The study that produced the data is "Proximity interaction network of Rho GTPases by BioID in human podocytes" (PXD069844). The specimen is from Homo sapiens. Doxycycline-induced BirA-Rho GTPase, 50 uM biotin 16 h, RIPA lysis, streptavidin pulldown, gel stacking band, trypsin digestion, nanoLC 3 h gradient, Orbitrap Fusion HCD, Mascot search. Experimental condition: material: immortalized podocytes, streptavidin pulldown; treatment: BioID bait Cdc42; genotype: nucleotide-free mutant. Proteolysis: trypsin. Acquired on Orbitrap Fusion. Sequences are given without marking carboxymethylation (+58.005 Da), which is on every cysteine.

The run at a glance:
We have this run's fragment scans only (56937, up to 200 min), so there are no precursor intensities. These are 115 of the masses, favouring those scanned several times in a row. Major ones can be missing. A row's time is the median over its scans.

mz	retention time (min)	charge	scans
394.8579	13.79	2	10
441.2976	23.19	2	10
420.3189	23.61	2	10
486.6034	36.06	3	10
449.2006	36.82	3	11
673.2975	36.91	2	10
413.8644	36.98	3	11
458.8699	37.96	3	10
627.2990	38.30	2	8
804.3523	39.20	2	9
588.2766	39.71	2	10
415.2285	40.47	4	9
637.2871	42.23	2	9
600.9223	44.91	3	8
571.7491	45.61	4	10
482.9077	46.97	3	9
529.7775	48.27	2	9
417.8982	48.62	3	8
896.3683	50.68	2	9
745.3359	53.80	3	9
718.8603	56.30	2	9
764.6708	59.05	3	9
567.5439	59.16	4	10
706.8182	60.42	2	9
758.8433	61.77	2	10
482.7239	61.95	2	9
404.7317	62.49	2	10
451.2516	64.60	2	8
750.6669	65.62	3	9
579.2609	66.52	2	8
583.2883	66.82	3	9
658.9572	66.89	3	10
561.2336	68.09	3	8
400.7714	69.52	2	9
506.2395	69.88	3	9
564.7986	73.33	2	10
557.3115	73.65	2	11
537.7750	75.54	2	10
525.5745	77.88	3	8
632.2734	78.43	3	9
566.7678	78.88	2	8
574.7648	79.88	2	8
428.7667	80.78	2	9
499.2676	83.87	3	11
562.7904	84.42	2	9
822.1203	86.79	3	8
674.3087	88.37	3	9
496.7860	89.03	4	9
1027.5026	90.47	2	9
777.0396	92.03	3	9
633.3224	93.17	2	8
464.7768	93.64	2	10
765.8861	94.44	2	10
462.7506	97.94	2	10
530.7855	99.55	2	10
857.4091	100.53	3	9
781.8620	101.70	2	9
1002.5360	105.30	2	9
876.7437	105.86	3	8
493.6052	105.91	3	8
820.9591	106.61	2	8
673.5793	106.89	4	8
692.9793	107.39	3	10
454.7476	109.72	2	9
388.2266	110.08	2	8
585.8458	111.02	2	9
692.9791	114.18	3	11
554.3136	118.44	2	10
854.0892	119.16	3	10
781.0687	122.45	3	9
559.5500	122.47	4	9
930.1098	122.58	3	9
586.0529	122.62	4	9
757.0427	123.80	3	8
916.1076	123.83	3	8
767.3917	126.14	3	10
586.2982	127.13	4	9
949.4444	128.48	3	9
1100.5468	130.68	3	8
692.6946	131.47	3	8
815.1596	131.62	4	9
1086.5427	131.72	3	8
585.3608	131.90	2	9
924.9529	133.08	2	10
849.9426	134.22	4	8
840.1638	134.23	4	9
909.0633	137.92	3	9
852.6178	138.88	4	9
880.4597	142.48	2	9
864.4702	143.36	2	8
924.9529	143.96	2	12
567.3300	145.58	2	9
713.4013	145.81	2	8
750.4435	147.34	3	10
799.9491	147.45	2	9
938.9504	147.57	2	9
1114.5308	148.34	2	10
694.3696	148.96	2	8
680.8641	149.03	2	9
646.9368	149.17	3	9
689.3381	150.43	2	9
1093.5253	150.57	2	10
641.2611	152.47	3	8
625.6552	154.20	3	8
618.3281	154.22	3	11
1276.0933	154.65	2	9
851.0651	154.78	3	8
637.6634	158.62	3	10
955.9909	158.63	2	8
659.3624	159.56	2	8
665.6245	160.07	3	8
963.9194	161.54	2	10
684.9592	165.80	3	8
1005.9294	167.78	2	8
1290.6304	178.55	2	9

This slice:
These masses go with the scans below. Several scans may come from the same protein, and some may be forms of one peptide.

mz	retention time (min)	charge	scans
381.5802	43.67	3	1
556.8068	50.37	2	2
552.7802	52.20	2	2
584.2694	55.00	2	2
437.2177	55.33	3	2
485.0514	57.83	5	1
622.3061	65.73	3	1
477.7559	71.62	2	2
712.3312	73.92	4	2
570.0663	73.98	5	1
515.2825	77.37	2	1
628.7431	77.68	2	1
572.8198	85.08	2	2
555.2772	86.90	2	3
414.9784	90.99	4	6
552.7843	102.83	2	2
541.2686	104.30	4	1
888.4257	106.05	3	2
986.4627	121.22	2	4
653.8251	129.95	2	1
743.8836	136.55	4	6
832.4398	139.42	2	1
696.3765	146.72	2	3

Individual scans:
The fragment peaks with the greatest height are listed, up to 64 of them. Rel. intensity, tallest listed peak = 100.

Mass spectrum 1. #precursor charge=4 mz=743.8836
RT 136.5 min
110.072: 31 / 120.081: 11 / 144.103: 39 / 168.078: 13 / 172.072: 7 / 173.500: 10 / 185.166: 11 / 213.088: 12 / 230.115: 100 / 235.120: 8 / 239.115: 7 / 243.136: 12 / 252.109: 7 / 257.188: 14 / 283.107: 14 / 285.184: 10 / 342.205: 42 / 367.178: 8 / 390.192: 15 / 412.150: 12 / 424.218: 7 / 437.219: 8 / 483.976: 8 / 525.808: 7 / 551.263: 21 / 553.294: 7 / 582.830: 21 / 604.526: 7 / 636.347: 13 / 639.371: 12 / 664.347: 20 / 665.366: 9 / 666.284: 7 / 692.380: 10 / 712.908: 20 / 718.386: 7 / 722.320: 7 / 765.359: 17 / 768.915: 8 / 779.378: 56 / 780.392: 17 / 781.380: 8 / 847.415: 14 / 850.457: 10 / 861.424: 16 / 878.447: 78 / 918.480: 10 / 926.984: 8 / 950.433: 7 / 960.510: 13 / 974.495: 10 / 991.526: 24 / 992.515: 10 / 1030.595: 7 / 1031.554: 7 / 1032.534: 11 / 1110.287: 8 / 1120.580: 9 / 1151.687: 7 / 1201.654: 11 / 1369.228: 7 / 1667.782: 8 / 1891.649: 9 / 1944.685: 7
Identified fragments: -
Peptide call: none found

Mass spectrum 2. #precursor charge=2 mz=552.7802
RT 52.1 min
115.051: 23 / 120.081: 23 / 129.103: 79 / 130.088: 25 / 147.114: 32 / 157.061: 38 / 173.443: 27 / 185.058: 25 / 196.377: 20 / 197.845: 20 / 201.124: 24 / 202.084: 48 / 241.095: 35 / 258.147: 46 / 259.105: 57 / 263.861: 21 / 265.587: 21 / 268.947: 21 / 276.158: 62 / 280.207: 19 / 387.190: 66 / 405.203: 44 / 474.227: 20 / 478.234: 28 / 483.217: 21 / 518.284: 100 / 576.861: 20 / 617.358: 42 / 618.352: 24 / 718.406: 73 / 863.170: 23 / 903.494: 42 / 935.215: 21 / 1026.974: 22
Identified fragments: y4 at 518.28, y1-H2O at 129.10, y6 at 718.41, y3-H2O at 387.19, y2 at 276.16, b3 at 259.11, b2 at 202.08, y2-H2O at 258.15, y3 at 405.20, y8 at 903.49, y5 at 617.36, b3-H2O at 241.10, y1 at 147.11, y1-NH3 at 130.09, b2-NH3 at 185.06, int TV at 201.12
Peptide call: SNGQTVIEEK
Reliability: 0.99
From: Isoform 1 of Rho guanine nucleotide exchange factor 7 (ARHGEF7, Q14155-1) (or a close relative)

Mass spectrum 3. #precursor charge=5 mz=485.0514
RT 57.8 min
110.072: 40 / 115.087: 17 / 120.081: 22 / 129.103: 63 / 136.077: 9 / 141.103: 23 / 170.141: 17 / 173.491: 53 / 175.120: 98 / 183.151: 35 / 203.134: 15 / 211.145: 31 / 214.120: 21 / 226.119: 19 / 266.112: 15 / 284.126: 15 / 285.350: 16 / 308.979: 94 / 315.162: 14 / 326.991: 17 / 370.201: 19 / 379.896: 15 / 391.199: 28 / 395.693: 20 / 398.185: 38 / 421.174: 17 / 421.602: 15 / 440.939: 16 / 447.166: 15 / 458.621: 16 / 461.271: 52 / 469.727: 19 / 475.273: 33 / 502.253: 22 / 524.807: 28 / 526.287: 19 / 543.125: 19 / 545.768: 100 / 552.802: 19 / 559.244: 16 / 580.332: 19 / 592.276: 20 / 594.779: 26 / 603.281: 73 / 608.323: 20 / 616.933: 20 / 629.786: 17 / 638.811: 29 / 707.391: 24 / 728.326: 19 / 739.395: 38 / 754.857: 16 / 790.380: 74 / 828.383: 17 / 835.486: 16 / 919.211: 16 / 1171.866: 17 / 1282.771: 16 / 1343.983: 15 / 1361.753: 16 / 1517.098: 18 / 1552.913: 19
Identified fragments: y11^2 at 545.77, y1 at 175.12, y8 at 790.38, y12^2 at 603.28, immonium H at 110.07, int PYH at 398.19, b6 at 739.40, b8^2 at 475.27, y13^2 at 638.81, y3 at 391.20, b9^2 at 524.81, y12-NH3^2 at 594.78, int PYHPLV at 707.39, y10^2 at 502.25, b2 at 214.12, y6 at 592.28, y8^2 at 395.69, int PYHPL at 608.32, b6^2 at 370.20, y13-H2O^2 at 629.79, int PAD at 284.13, immonium Y at 136.08
Peptide call: VNKPYHPLVPADSGRPTGGSTDR
Reliability: 0.99
From: Partitioning defective 3 homolog B (PARD3B, Q8TEW8)

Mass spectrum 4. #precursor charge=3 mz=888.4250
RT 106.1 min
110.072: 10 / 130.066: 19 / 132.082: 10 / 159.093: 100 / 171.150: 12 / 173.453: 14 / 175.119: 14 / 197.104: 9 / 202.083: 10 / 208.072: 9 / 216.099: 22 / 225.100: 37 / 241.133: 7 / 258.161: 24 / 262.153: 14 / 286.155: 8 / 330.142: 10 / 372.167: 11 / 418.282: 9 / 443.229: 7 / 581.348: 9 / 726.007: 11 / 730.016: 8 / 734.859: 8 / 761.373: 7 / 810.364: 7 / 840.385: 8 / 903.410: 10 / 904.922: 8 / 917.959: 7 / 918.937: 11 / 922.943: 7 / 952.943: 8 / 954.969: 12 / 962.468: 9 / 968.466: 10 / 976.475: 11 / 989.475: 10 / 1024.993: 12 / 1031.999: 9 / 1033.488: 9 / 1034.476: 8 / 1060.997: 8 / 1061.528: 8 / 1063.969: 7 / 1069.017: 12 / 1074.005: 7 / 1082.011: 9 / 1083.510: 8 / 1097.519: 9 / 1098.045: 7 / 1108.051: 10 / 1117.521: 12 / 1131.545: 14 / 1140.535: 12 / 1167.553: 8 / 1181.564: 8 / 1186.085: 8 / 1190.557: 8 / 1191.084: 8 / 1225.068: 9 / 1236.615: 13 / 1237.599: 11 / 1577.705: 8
Identified fragments: -
Peptide call: no confident match

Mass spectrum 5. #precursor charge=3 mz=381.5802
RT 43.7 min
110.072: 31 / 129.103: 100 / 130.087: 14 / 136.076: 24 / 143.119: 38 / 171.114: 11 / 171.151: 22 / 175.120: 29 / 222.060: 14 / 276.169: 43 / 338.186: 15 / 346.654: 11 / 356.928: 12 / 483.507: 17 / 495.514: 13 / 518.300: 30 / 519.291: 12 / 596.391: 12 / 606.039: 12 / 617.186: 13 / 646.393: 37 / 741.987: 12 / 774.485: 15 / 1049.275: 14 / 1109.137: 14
Identified fragments: y2 at 276.17, a2 at 143.12, y5 at 646.39, y4 at 518.30, y1 at 175.12, y6 at 774.49, b2 at 171.11
Peptide call: AVVVKKIETR
Reliability: 0.99
From: Keratin, type II cytoskeletal 8 (KRT8, P05787) (or a close relative)

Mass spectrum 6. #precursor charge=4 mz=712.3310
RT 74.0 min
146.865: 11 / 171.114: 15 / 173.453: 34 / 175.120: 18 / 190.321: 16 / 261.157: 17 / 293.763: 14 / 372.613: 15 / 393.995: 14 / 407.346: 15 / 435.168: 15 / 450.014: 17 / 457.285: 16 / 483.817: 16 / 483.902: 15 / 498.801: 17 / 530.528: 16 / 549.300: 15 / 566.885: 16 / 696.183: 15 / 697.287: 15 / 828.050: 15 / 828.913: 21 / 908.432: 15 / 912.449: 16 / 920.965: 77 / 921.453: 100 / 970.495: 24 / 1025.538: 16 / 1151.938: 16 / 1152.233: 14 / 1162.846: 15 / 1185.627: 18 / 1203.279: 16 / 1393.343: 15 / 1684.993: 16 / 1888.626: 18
Identified fragments: y16^2 at 920.97, y17^2 at 970.50, y14^2 at 828.91, y1 at 175.12, y16-NH3^2 at 912.45, y8 at 908.43, b2 at 171.11
Peptide call: VASASAGSCDVPSPFNHRPGSHLDSHR
Reliability: 0.60
From: Drebrin (DBN1, Q16643), if the peptide is right

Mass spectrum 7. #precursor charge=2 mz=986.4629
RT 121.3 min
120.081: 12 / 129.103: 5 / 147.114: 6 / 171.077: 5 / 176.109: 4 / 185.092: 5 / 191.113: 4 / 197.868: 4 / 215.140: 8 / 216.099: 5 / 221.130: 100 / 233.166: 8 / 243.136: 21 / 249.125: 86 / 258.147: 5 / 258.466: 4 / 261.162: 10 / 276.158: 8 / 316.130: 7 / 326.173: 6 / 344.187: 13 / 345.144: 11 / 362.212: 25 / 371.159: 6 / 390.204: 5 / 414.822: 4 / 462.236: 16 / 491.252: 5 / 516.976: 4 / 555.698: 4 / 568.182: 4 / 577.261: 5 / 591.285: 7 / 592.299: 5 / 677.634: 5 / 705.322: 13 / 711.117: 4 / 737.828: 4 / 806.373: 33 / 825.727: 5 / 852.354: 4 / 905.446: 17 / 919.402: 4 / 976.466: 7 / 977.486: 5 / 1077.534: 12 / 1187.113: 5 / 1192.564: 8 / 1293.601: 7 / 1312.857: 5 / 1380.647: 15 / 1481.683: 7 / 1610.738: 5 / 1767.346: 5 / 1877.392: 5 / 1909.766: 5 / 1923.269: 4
Identified fragments: a2 at 221.13, b2 at 249.13, y6 at 806.37, b3 at 362.21, int LE at 243.14, y7 at 905.45, y3 at 462.24, y12 at 1380.65, y5 at 705.32, int LET at 344.19, y9 at 1077.53, immonium F at 120.08, int TNE at 345.14, int FL at 261.16, int LE-CO at 215.14, int FL-CO at 233.17, y10 at 1192.56, y2 at 276.16, y8 at 976.47, y4 at 591.29, int EW at 316.13, y11 at 1293.60, y13 at 1481.68, int LET-H2O at 326.17, y1 at 147.11, int FLE at 390.20, y2-H2O at 258.15, b5 at 592.30, int TN at 216.10, y1-H2O at 129.10, y14 at 1610.74, b4 at 491.25
Peptide call: TFLETSTDTAVTNEWEK
Reliability: 0.99
From: Band 4.1-like protein 3 (EPB41L3, Q9Y2J2)

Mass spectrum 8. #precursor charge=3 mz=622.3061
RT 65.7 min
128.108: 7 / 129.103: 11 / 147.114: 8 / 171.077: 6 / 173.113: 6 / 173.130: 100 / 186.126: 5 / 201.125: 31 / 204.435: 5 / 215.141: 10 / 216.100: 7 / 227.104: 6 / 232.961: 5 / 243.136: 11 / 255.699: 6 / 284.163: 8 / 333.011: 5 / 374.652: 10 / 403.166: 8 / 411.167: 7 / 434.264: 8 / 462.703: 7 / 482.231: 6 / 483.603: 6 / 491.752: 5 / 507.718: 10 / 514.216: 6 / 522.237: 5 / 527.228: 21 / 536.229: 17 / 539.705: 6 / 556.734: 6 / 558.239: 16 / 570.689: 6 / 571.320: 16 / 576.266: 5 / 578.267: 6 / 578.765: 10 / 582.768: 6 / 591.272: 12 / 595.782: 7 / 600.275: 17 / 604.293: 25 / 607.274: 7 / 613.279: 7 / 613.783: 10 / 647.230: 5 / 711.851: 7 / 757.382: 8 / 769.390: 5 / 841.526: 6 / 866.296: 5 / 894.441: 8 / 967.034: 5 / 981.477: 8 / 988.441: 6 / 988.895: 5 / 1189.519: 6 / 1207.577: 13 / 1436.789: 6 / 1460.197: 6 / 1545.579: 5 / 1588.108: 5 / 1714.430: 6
Identified fragments: a2 at 173.13, b2 at 201.13, y11^2 at 604.29, y5 at 571.32, y11 at 1207.58, y1-H2O at 129.10, y8 at 894.44, y9 at 981.48, y4 at 434.26, y1 at 147.11, y7 at 757.38, y11-NH3^2 at 595.78, int SHAD at 411.17, int PESHA at 522.24
Peptide call: SILENTPESHADHSSLK
Reliability: 0.99
From: Intersectin-2 (ITSN2, Q9NZM3)

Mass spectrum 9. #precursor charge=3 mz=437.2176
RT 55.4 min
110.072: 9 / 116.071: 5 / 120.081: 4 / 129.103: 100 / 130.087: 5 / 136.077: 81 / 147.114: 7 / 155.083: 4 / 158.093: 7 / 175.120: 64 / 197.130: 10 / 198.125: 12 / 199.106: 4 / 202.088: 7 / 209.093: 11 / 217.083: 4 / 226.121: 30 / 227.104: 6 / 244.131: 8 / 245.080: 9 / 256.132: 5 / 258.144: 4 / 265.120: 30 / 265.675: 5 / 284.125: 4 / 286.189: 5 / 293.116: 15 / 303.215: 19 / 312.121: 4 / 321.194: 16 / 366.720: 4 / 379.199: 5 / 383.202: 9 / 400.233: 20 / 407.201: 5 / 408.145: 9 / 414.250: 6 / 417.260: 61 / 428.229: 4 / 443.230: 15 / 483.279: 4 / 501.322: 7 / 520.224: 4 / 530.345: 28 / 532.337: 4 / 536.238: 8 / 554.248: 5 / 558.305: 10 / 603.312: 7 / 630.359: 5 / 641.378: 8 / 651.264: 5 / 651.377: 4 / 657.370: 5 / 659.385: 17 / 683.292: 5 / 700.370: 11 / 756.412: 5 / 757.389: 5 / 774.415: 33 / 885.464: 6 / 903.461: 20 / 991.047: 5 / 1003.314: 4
Identified fragments: immonium Y at 136.08, y1 at 175.12, y3 at 417.26, y6 at 774.42, int YE-CO at 265.12, b2-H2O at 226.12, y4 at 530.35, y7 at 903.46, y3-NH3 at 400.23, y2 at 303.22, y5 at 659.39, y5-H2O^2 at 321.19, y7-H2O^2 at 443.23, int YE at 293.12, int ED at 245.08, int YED at 408.15, y5-H2O at 641.38, b4 at 536.24, b2 at 244.13, y1-NH3 at 158.09, b2-NH3 at 227.10, b5 at 651.26, y6-NH3 at 757.39, a3 at 379.20, b3 at 407.20, y6-H2O at 756.41, y2-NH3 at 286.19, y4^2 at 265.68, int ED-CO at 217.08
Peptide call: [Formyl]-SKYEDEINKR
Reliability: 0.90
From: Keratin, type II cytoskeletal 1b (KRT77, Q7Z794) (or a close relative), a common contaminant

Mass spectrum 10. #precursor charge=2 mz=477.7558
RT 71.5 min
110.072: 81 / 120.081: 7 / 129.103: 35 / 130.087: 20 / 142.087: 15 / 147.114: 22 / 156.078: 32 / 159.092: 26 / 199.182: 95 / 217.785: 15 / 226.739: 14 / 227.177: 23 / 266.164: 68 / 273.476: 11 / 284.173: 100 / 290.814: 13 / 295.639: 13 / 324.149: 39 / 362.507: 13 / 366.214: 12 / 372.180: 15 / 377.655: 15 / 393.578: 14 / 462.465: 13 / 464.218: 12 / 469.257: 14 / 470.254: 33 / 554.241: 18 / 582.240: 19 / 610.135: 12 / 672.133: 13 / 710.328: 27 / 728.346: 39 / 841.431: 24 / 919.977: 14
Identified fragments: y2 at 284.17, a2 at 199.18, immonium H at 110.07, y2-H2O at 266.16, y5 at 728.35, int WH at 324.15, y1-H2O at 129.10, y3 at 470.25, y5-H2O at 710.33, immonium W at 159.09, y6 at 841.43, b2 at 227.18, y1 at 147.11, y1-NH3 at 130.09, int LEE at 372.18
Peptide call: ILEEWHK
Reliability: 0.99
From: WW domain-containing oxidoreductase (WWOX, Q9NZC7)

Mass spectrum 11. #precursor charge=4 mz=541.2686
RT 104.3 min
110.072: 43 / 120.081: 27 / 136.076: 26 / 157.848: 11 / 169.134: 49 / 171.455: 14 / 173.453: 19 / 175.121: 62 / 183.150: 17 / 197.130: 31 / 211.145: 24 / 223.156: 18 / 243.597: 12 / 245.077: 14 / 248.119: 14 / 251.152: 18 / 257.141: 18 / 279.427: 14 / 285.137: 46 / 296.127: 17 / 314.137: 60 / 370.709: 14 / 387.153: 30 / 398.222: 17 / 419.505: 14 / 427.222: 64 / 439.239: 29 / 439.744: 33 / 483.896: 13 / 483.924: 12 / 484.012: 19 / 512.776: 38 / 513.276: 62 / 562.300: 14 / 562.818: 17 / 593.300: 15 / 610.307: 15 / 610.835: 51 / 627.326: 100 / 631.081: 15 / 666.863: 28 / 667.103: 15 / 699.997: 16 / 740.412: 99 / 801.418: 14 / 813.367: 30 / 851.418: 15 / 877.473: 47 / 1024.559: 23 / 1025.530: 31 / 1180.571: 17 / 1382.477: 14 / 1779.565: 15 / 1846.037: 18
Identified fragments: y5 at 627.33, y6 at 740.41, b4 at 427.22, y1 at 175.12, int PTD at 314.14, y10^2 at 610.84, int PV-CO at 169.13, y7 at 877.47, int FH at 285.14, immonium H at 110.07, y8^2 at 512.78, int PV at 197.13, b8 at 813.37, int DPSS at 387.15, y7^2 at 439.24, immonium F at 120.08, b2 at 211.15, int FH-CO at 257.14, int HI-CO at 223.16, int HI at 251.15, a2 at 183.15, int PTD-H2O at 296.13, int FHI at 398.22, b6-H2O at 593.30, int DE at 245.08, y6^2 at 370.71
Peptide call: LPTDPSSDEPVFHISHIDR
Reliability: 0.99
From: Intersectin-2 (ITSN2, Q9NZM3)

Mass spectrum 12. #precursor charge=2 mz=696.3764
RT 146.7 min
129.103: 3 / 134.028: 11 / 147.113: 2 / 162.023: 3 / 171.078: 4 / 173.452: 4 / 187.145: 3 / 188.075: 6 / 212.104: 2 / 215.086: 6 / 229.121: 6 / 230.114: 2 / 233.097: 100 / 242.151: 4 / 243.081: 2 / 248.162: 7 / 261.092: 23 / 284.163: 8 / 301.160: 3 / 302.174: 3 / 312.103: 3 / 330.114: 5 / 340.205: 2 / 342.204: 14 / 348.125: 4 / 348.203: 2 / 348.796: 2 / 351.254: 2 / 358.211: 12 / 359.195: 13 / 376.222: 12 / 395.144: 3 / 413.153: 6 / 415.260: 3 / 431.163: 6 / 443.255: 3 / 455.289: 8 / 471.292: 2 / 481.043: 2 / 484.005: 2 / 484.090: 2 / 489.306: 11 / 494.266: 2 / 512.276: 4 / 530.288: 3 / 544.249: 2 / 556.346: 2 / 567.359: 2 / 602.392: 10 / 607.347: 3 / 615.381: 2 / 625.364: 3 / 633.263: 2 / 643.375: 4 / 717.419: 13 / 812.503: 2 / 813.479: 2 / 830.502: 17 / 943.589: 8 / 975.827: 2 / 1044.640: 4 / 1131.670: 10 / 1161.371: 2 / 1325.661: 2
Identified fragments: a2 at 233.10, b2 at 261.09, y7 at 830.50, int LLD at 342.20, y3-NH3 at 359.20, y6 at 717.42, y3-H2O at 358.21, y3 at 376.22, y4 at 489.31, a1 at 134.03, y10 at 1131.67, y5 at 602.39, int STL-H2O at 284.16, y8 at 943.59, int LLDL at 455.29, y2 at 248.16, b4-H2O at 431.16, int LD at 229.12, b3-H2O at 330.11, int IQ at 242.15, y9 at 1044.64, b3 at 348.13, y1-H2O at 129.10, int STLL at 415.26, int TLLD at 443.26, int STL at 302.17, y4-H2O at 471.29, b5-H2O at 544.25, int QT at 230.11, b2-H2O at 243.08, y1 at 147.11, int QT-H2O at 212.10, y7-NH3 at 813.48
Peptide call: CVSTLLDLIQTK
Reliability: 0.99
From: AP-2 complex subunit beta (AP2B1, P63010) (or a close relative)

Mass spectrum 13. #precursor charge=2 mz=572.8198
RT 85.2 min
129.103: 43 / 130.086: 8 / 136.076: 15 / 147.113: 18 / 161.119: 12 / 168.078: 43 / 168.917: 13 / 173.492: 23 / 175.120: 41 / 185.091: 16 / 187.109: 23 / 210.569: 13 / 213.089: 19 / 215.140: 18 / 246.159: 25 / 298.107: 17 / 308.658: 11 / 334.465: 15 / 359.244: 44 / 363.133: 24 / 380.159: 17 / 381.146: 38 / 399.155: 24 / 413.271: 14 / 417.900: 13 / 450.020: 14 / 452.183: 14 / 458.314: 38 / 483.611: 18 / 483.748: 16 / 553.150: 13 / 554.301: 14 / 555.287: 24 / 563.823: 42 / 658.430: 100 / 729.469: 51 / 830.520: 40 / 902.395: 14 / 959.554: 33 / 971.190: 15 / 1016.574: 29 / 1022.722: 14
Identified fragments: y6 at 658.43, y7 at 729.47, y3 at 359.24, b2-H2O at 168.08, p-H2O^2 at 563.82, y1 at 175.12, y8 at 830.52, y4 at 458.31, y9 at 959.55, y10 at 1016.57, y2 at 246.16, b4-NH3 at 399.16, b3-NH3 at 298.11
Peptide call: QGETASLVIAR
Reliability: 0.99
From: Partitioning defective 3 homolog B (PARD3B, Q8TEW8)

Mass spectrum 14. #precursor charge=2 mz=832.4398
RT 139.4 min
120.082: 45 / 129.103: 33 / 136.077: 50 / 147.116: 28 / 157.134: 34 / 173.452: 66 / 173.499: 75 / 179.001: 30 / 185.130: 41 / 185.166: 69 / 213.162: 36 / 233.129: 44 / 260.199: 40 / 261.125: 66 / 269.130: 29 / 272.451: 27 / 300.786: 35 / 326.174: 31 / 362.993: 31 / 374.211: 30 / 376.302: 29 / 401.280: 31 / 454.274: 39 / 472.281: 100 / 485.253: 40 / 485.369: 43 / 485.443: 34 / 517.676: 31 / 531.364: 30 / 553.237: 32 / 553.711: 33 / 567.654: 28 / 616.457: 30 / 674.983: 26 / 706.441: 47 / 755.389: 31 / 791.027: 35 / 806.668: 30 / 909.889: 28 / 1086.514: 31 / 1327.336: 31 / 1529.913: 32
Identified fragments: -
Peptide call: not identified

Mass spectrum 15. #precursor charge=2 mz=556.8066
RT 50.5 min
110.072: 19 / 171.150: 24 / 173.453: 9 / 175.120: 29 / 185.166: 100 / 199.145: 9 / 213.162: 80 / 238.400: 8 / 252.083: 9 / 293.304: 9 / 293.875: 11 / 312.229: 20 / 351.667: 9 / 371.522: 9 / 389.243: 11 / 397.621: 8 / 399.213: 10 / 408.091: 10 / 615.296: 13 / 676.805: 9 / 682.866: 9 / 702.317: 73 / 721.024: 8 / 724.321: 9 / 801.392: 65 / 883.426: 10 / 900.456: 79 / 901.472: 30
Identified fragments: a2 at 185.17, b2 at 213.16, y8 at 900.46, y6 at 702.32, y7 at 801.39, y1 at 175.12, int VV-CO at 171.15, b3 at 312.23, immonium H at 110.07, y5 at 615.30, y8-NH3 at 883.43, y3 at 399.21, y6^2 at 351.67, int VV at 199.15
Peptide call: VIVVSSESHR
Reliability: 0.99
From: WW domain-containing oxidoreductase (WWOX, Q9NZC7)

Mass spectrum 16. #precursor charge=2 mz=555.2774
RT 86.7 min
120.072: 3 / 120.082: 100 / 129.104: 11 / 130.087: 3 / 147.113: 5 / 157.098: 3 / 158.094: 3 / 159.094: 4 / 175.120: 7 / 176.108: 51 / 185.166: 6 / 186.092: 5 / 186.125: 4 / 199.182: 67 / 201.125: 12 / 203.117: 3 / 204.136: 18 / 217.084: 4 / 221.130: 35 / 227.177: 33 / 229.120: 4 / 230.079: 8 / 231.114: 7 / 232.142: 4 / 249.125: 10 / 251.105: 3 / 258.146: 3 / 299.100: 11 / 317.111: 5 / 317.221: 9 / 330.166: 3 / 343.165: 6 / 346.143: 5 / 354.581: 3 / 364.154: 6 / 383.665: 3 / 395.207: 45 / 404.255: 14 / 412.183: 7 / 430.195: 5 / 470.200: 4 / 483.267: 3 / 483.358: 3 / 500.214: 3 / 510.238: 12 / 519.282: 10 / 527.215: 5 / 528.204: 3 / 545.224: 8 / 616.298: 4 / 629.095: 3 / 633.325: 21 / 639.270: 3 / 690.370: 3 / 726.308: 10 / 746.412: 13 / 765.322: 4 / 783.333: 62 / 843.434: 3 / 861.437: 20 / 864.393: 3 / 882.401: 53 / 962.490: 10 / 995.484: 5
Identified fragments: immonium F at 120.08, a2 at 221.13, y6 at 633.33, y8 at 861.44, y2 at 204.14, y4 at 404.26, y7 at 746.41, y1-H2O at 129.10, int NDS-H2O at 299.10, y9 at 962.49, y5 at 519.28, b2 at 249.13, y3 at 317.22, b2-H2O at 231.11, b3 at 364.15, int DIN at 343.17, b3-H2O at 346.14, int NDS at 317.11, int INDS at 430.20, y1 at 147.11, y2-H2O at 186.13, y6-NH3 at 616.30, y1-NH3 at 130.09, int SLG at 258.15, y8-H2O at 843.43
Peptide call: FTDINDSLGK
Reliability: 0.99
From: WW domain-containing oxidoreductase (WWOX, Q9NZC7)
Probably co-isolated: LLVGSEDYGR/2 at m/z 554.79, with y1 at 175.12, b2 at 227.18, y2 at 232.14, y3 at 395.21, y4 at 510.24, y6 at 726.31, y7 at 783.33, y8 at 882.40, y9 at 995.48

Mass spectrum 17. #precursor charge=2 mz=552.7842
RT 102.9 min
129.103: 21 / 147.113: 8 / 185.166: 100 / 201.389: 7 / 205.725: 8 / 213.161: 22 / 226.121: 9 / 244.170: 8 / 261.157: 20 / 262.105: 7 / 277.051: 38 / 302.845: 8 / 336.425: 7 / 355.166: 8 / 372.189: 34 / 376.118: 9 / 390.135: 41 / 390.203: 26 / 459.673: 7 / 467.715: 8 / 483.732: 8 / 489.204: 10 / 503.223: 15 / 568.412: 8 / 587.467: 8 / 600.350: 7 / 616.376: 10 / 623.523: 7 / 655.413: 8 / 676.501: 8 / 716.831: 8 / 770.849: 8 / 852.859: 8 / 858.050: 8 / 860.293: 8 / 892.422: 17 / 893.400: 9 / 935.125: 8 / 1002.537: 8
Identified fragments: a2 at 185.17, int CDL at 390.14, int CD at 277.05, y3-H2O at 372.19, y3 at 390.20, b2 at 213.16, y1-H2O at 129.10, y2 at 261.16, y7 at 892.42, int CDLI at 503.22, y5 at 616.38, b4 at 489.20, int VCD at 376.12, y1 at 147.11
Peptide call: IVCDLIENK
Reliability: 0.99
From: Unconventional myosin-Ie (MYO1E, Q12965)

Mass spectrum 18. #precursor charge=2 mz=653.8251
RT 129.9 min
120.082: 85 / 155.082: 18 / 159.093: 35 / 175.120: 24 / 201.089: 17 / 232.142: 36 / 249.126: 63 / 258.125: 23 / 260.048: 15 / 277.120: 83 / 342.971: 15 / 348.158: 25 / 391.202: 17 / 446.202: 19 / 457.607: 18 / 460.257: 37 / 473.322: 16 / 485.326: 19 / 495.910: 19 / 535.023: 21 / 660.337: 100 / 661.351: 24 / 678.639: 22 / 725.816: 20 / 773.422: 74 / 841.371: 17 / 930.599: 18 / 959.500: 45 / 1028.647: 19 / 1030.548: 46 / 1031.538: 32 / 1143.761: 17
Identified fragments: y6 at 660.34, immonium F at 120.08, b2 at 277.12, y7 at 773.42, a2 at 249.13, y9 at 1030.55, y8 at 959.50, y4 at 460.26, y2 at 232.14, immonium W at 159.09, b3 at 348.16, y1 at 175.12, int AW at 258.13, int EA at 201.09
Peptide call: FEAWLAEVEGR
Reliability: 0.99
From: Formin-binding protein 1 (FNBP1, Q96RU3)

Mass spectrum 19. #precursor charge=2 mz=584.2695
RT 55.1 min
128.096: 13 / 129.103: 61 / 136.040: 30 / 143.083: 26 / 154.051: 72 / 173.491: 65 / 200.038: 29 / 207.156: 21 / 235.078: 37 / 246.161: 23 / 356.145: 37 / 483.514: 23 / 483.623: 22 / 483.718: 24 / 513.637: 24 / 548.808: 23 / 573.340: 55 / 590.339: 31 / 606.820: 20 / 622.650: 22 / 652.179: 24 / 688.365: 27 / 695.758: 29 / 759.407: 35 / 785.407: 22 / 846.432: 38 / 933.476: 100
Identified fragments: y9 at 933.48, y5 at 573.34, y8 at 846.43, b2 at 235.08, y7 at 759.41, y6 at 688.37, y2 at 246.16
Peptide call: SM[Oxidation]SSADVEVAR
Reliability: 0.99
From: Isoform 5 of BAR/IMD domain-containing adapter protein 2 (BAIAP2, Q9UQB8-5)

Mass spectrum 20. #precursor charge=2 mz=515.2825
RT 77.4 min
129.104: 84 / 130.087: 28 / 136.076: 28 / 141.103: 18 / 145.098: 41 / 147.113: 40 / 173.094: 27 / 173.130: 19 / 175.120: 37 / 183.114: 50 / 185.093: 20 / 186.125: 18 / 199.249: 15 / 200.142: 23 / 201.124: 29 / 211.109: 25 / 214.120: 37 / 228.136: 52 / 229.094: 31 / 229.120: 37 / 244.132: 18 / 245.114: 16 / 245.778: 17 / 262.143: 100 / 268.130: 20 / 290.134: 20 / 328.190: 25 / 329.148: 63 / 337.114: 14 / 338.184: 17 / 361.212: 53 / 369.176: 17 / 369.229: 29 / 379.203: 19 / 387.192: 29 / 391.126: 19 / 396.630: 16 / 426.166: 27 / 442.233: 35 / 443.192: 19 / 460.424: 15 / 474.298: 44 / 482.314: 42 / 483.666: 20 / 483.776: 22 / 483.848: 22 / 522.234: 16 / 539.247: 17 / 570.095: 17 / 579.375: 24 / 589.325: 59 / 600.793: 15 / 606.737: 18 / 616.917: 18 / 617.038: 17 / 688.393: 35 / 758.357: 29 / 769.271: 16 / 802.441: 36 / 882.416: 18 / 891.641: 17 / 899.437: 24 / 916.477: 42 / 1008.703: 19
Identified fragments: y2 at 262.14, y1-H2O at 129.10, int NVD at 329.15, y5 at 589.33, y3 at 361.21, b2 at 228.14, y4 at 474.30, y8 at 916.48, y1 at 147.11, y7 at 802.44, y6 at 688.39, int NVDL at 442.23, y1-NH3 at 130.09, int VDL at 328.19, b2-NH3 at 211.11, a2 at 200.14, int NNVD at 443.19, y2-H2O at 244.13, b5-NH3 at 539.25, y2-NH3 at 245.11
Peptide call: INNVDLVDK
Reliability: 0.99
From: Partitioning defective 3 homolog B (PARD3B, Q8TEW8)

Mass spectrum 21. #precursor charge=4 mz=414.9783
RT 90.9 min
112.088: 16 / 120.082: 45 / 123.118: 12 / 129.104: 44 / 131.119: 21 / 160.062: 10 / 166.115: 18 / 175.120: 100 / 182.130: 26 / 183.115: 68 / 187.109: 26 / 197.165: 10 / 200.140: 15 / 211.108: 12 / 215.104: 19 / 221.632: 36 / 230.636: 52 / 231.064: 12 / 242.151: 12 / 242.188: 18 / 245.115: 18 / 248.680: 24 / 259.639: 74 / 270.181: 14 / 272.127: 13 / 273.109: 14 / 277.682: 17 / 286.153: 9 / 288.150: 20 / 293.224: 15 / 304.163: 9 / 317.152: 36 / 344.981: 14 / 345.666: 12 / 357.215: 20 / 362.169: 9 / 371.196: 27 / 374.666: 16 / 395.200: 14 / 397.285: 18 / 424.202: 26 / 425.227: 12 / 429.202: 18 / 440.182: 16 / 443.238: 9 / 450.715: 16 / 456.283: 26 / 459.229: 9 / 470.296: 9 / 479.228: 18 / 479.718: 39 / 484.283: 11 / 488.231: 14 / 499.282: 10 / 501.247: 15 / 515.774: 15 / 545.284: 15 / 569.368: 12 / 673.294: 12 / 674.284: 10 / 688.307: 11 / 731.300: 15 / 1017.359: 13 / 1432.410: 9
Identified fragments: -
Peptide call: no peptide assigned

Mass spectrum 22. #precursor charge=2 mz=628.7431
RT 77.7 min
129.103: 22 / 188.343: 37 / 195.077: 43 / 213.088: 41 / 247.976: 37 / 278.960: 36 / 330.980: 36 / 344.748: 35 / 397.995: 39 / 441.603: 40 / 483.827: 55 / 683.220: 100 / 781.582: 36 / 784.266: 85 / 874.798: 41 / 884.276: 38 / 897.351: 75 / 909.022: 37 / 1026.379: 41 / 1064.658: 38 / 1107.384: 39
Identified fragments: y6 at 683.22, y7 at 784.27, y8 at 897.35, y9 at 1026.38, b2-H2O at 213.09
Peptide call: ETEITPEDGED plus a sodium ion in place of a proton (+21.982 Da), site not determined
Reliability: 0.40
From: Band 4.1-like protein 3 (EPB41L3, Q9Y2J2), if the peptide is right

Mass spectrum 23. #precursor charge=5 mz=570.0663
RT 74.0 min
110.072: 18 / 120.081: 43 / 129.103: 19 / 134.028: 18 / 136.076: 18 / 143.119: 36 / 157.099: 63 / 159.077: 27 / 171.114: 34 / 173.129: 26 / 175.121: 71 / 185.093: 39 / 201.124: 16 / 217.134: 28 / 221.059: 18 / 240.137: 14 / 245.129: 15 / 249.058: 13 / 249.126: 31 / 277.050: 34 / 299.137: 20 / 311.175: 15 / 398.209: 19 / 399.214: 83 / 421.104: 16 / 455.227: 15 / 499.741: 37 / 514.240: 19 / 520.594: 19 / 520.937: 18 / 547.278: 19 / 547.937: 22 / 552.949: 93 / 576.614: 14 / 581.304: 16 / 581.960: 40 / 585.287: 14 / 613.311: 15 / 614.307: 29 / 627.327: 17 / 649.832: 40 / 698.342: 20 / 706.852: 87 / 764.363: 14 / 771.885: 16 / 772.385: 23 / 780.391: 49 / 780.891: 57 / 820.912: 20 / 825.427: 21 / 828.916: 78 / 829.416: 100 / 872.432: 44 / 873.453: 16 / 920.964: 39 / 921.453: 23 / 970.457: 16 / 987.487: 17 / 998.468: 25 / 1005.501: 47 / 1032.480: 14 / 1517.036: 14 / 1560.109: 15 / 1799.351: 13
Identified fragments: y14^2+i at 829.42, y14^3 at 552.95, y12^2 at 706.85, y3 at 399.21, y14^2 at 828.92, y1 at 175.12, int PS-CO at 157.10, y13^2+i at 780.89, y13^2 at 780.39, y9 at 1005.50, y15^2 at 872.43, immonium F at 120.08, y11^2 at 649.83, y15^3 at 581.96, y16^2 at 920.96, int PS at 185.09, a2 at 143.12, b2 at 171.11, int CD at 277.05, y16^3 at 614.31, int PF-CO at 217.13, int AS at 159.08, b20^2 at 998.47, y13-NH3^2+i at 772.39, y12-NH3^2 at 698.34, y4 at 514.24, y13^3 at 520.59, b5-H2O at 398.21, immonium H at 110.07, y5 at 627.33, y9-H2O at 987.49, y13-NH3^2 at 771.89, y10^2 at 581.30, int GSCD at 421.10, int PF at 245.13, b4-H2O at 311.18, b8-H2O at 613.31, b3-H2O at 240.14, int SC at 249.06
Peptide call: VASASAGSCDVPSPFNHRPGSHLDSHR
Reliability: 0.99
From: Drebrin (DBN1, Q16643)

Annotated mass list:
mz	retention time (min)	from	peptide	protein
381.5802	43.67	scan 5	AVVVKKIETR	KRT8 (or a close relative)
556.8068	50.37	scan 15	VIVVSSESHR	WWOX
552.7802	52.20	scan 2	SNGQTVIEEK	ARHGEF7 (or a close relative)
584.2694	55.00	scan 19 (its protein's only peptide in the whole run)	SM[Oxidation]SSADVEVAR	BAIAP2 (rests on one peptide)
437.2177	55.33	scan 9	[Formyl]-SKYEDEINKR	KRT77 (or a close relative), a contaminant
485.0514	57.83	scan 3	VNKPYHPLVPADSGRPTGGSTDR	PARD3B
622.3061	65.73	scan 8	SILENTPESHADHSSLK	ITSN2
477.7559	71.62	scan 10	ILEEWHK	WWOX
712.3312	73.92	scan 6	VASASAGSCDVPSPFNHRPGSHLDSHR (uncertain)	DBN1, if the peptide is right
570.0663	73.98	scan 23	VASASAGSCDVPSPFNHRPGSHLDSHR	DBN1
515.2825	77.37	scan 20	INNVDLVDK	PARD3B
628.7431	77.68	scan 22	ETEITPEDGED + a sodium ion in place of a proton (+21.982 Da) (site open) (only a guess)	EPB41L3, if the peptide is right
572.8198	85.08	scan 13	QGETASLVIAR	PARD3B
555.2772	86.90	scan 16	FTDINDSLGK	WWOX
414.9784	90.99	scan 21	unlabelled	-
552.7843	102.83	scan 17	IVCDLIENK	MYO1E
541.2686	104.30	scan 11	LPTDPSSDEPVFHISHIDR	ITSN2
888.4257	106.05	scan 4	unlabelled	-
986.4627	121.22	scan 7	TFLETSTDTAVTNEWEK	EPB41L3
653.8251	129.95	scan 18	FEAWLAEVEGR	FNBP1
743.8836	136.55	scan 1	unlabelled	-
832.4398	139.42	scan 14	unlabelled	-
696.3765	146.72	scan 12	CVSTLLDLIQTK	AP2B1 (or a close relative)

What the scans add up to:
- Scans 3, 13 and 20: 3 peptides of Partitioning defective 3 homolog B (PARD3B, Q8TEW8). These scans cover residues 257-265, 458-468 and 1003-1025 of its 1205 residues.
- Scans 8 and 11: 2 peptides of Intersectin-2 (ITSN2, Q9NZM3). These scans cover residues 1363-1379 and 1502-1520 of its 1697 residues.
- Scans 10, 15 and 16: 3 peptides of WW domain-containing oxidoreductase (WWOX, Q9NZC7). These scans cover residues 168-174 and 255-274 of its 414 residues.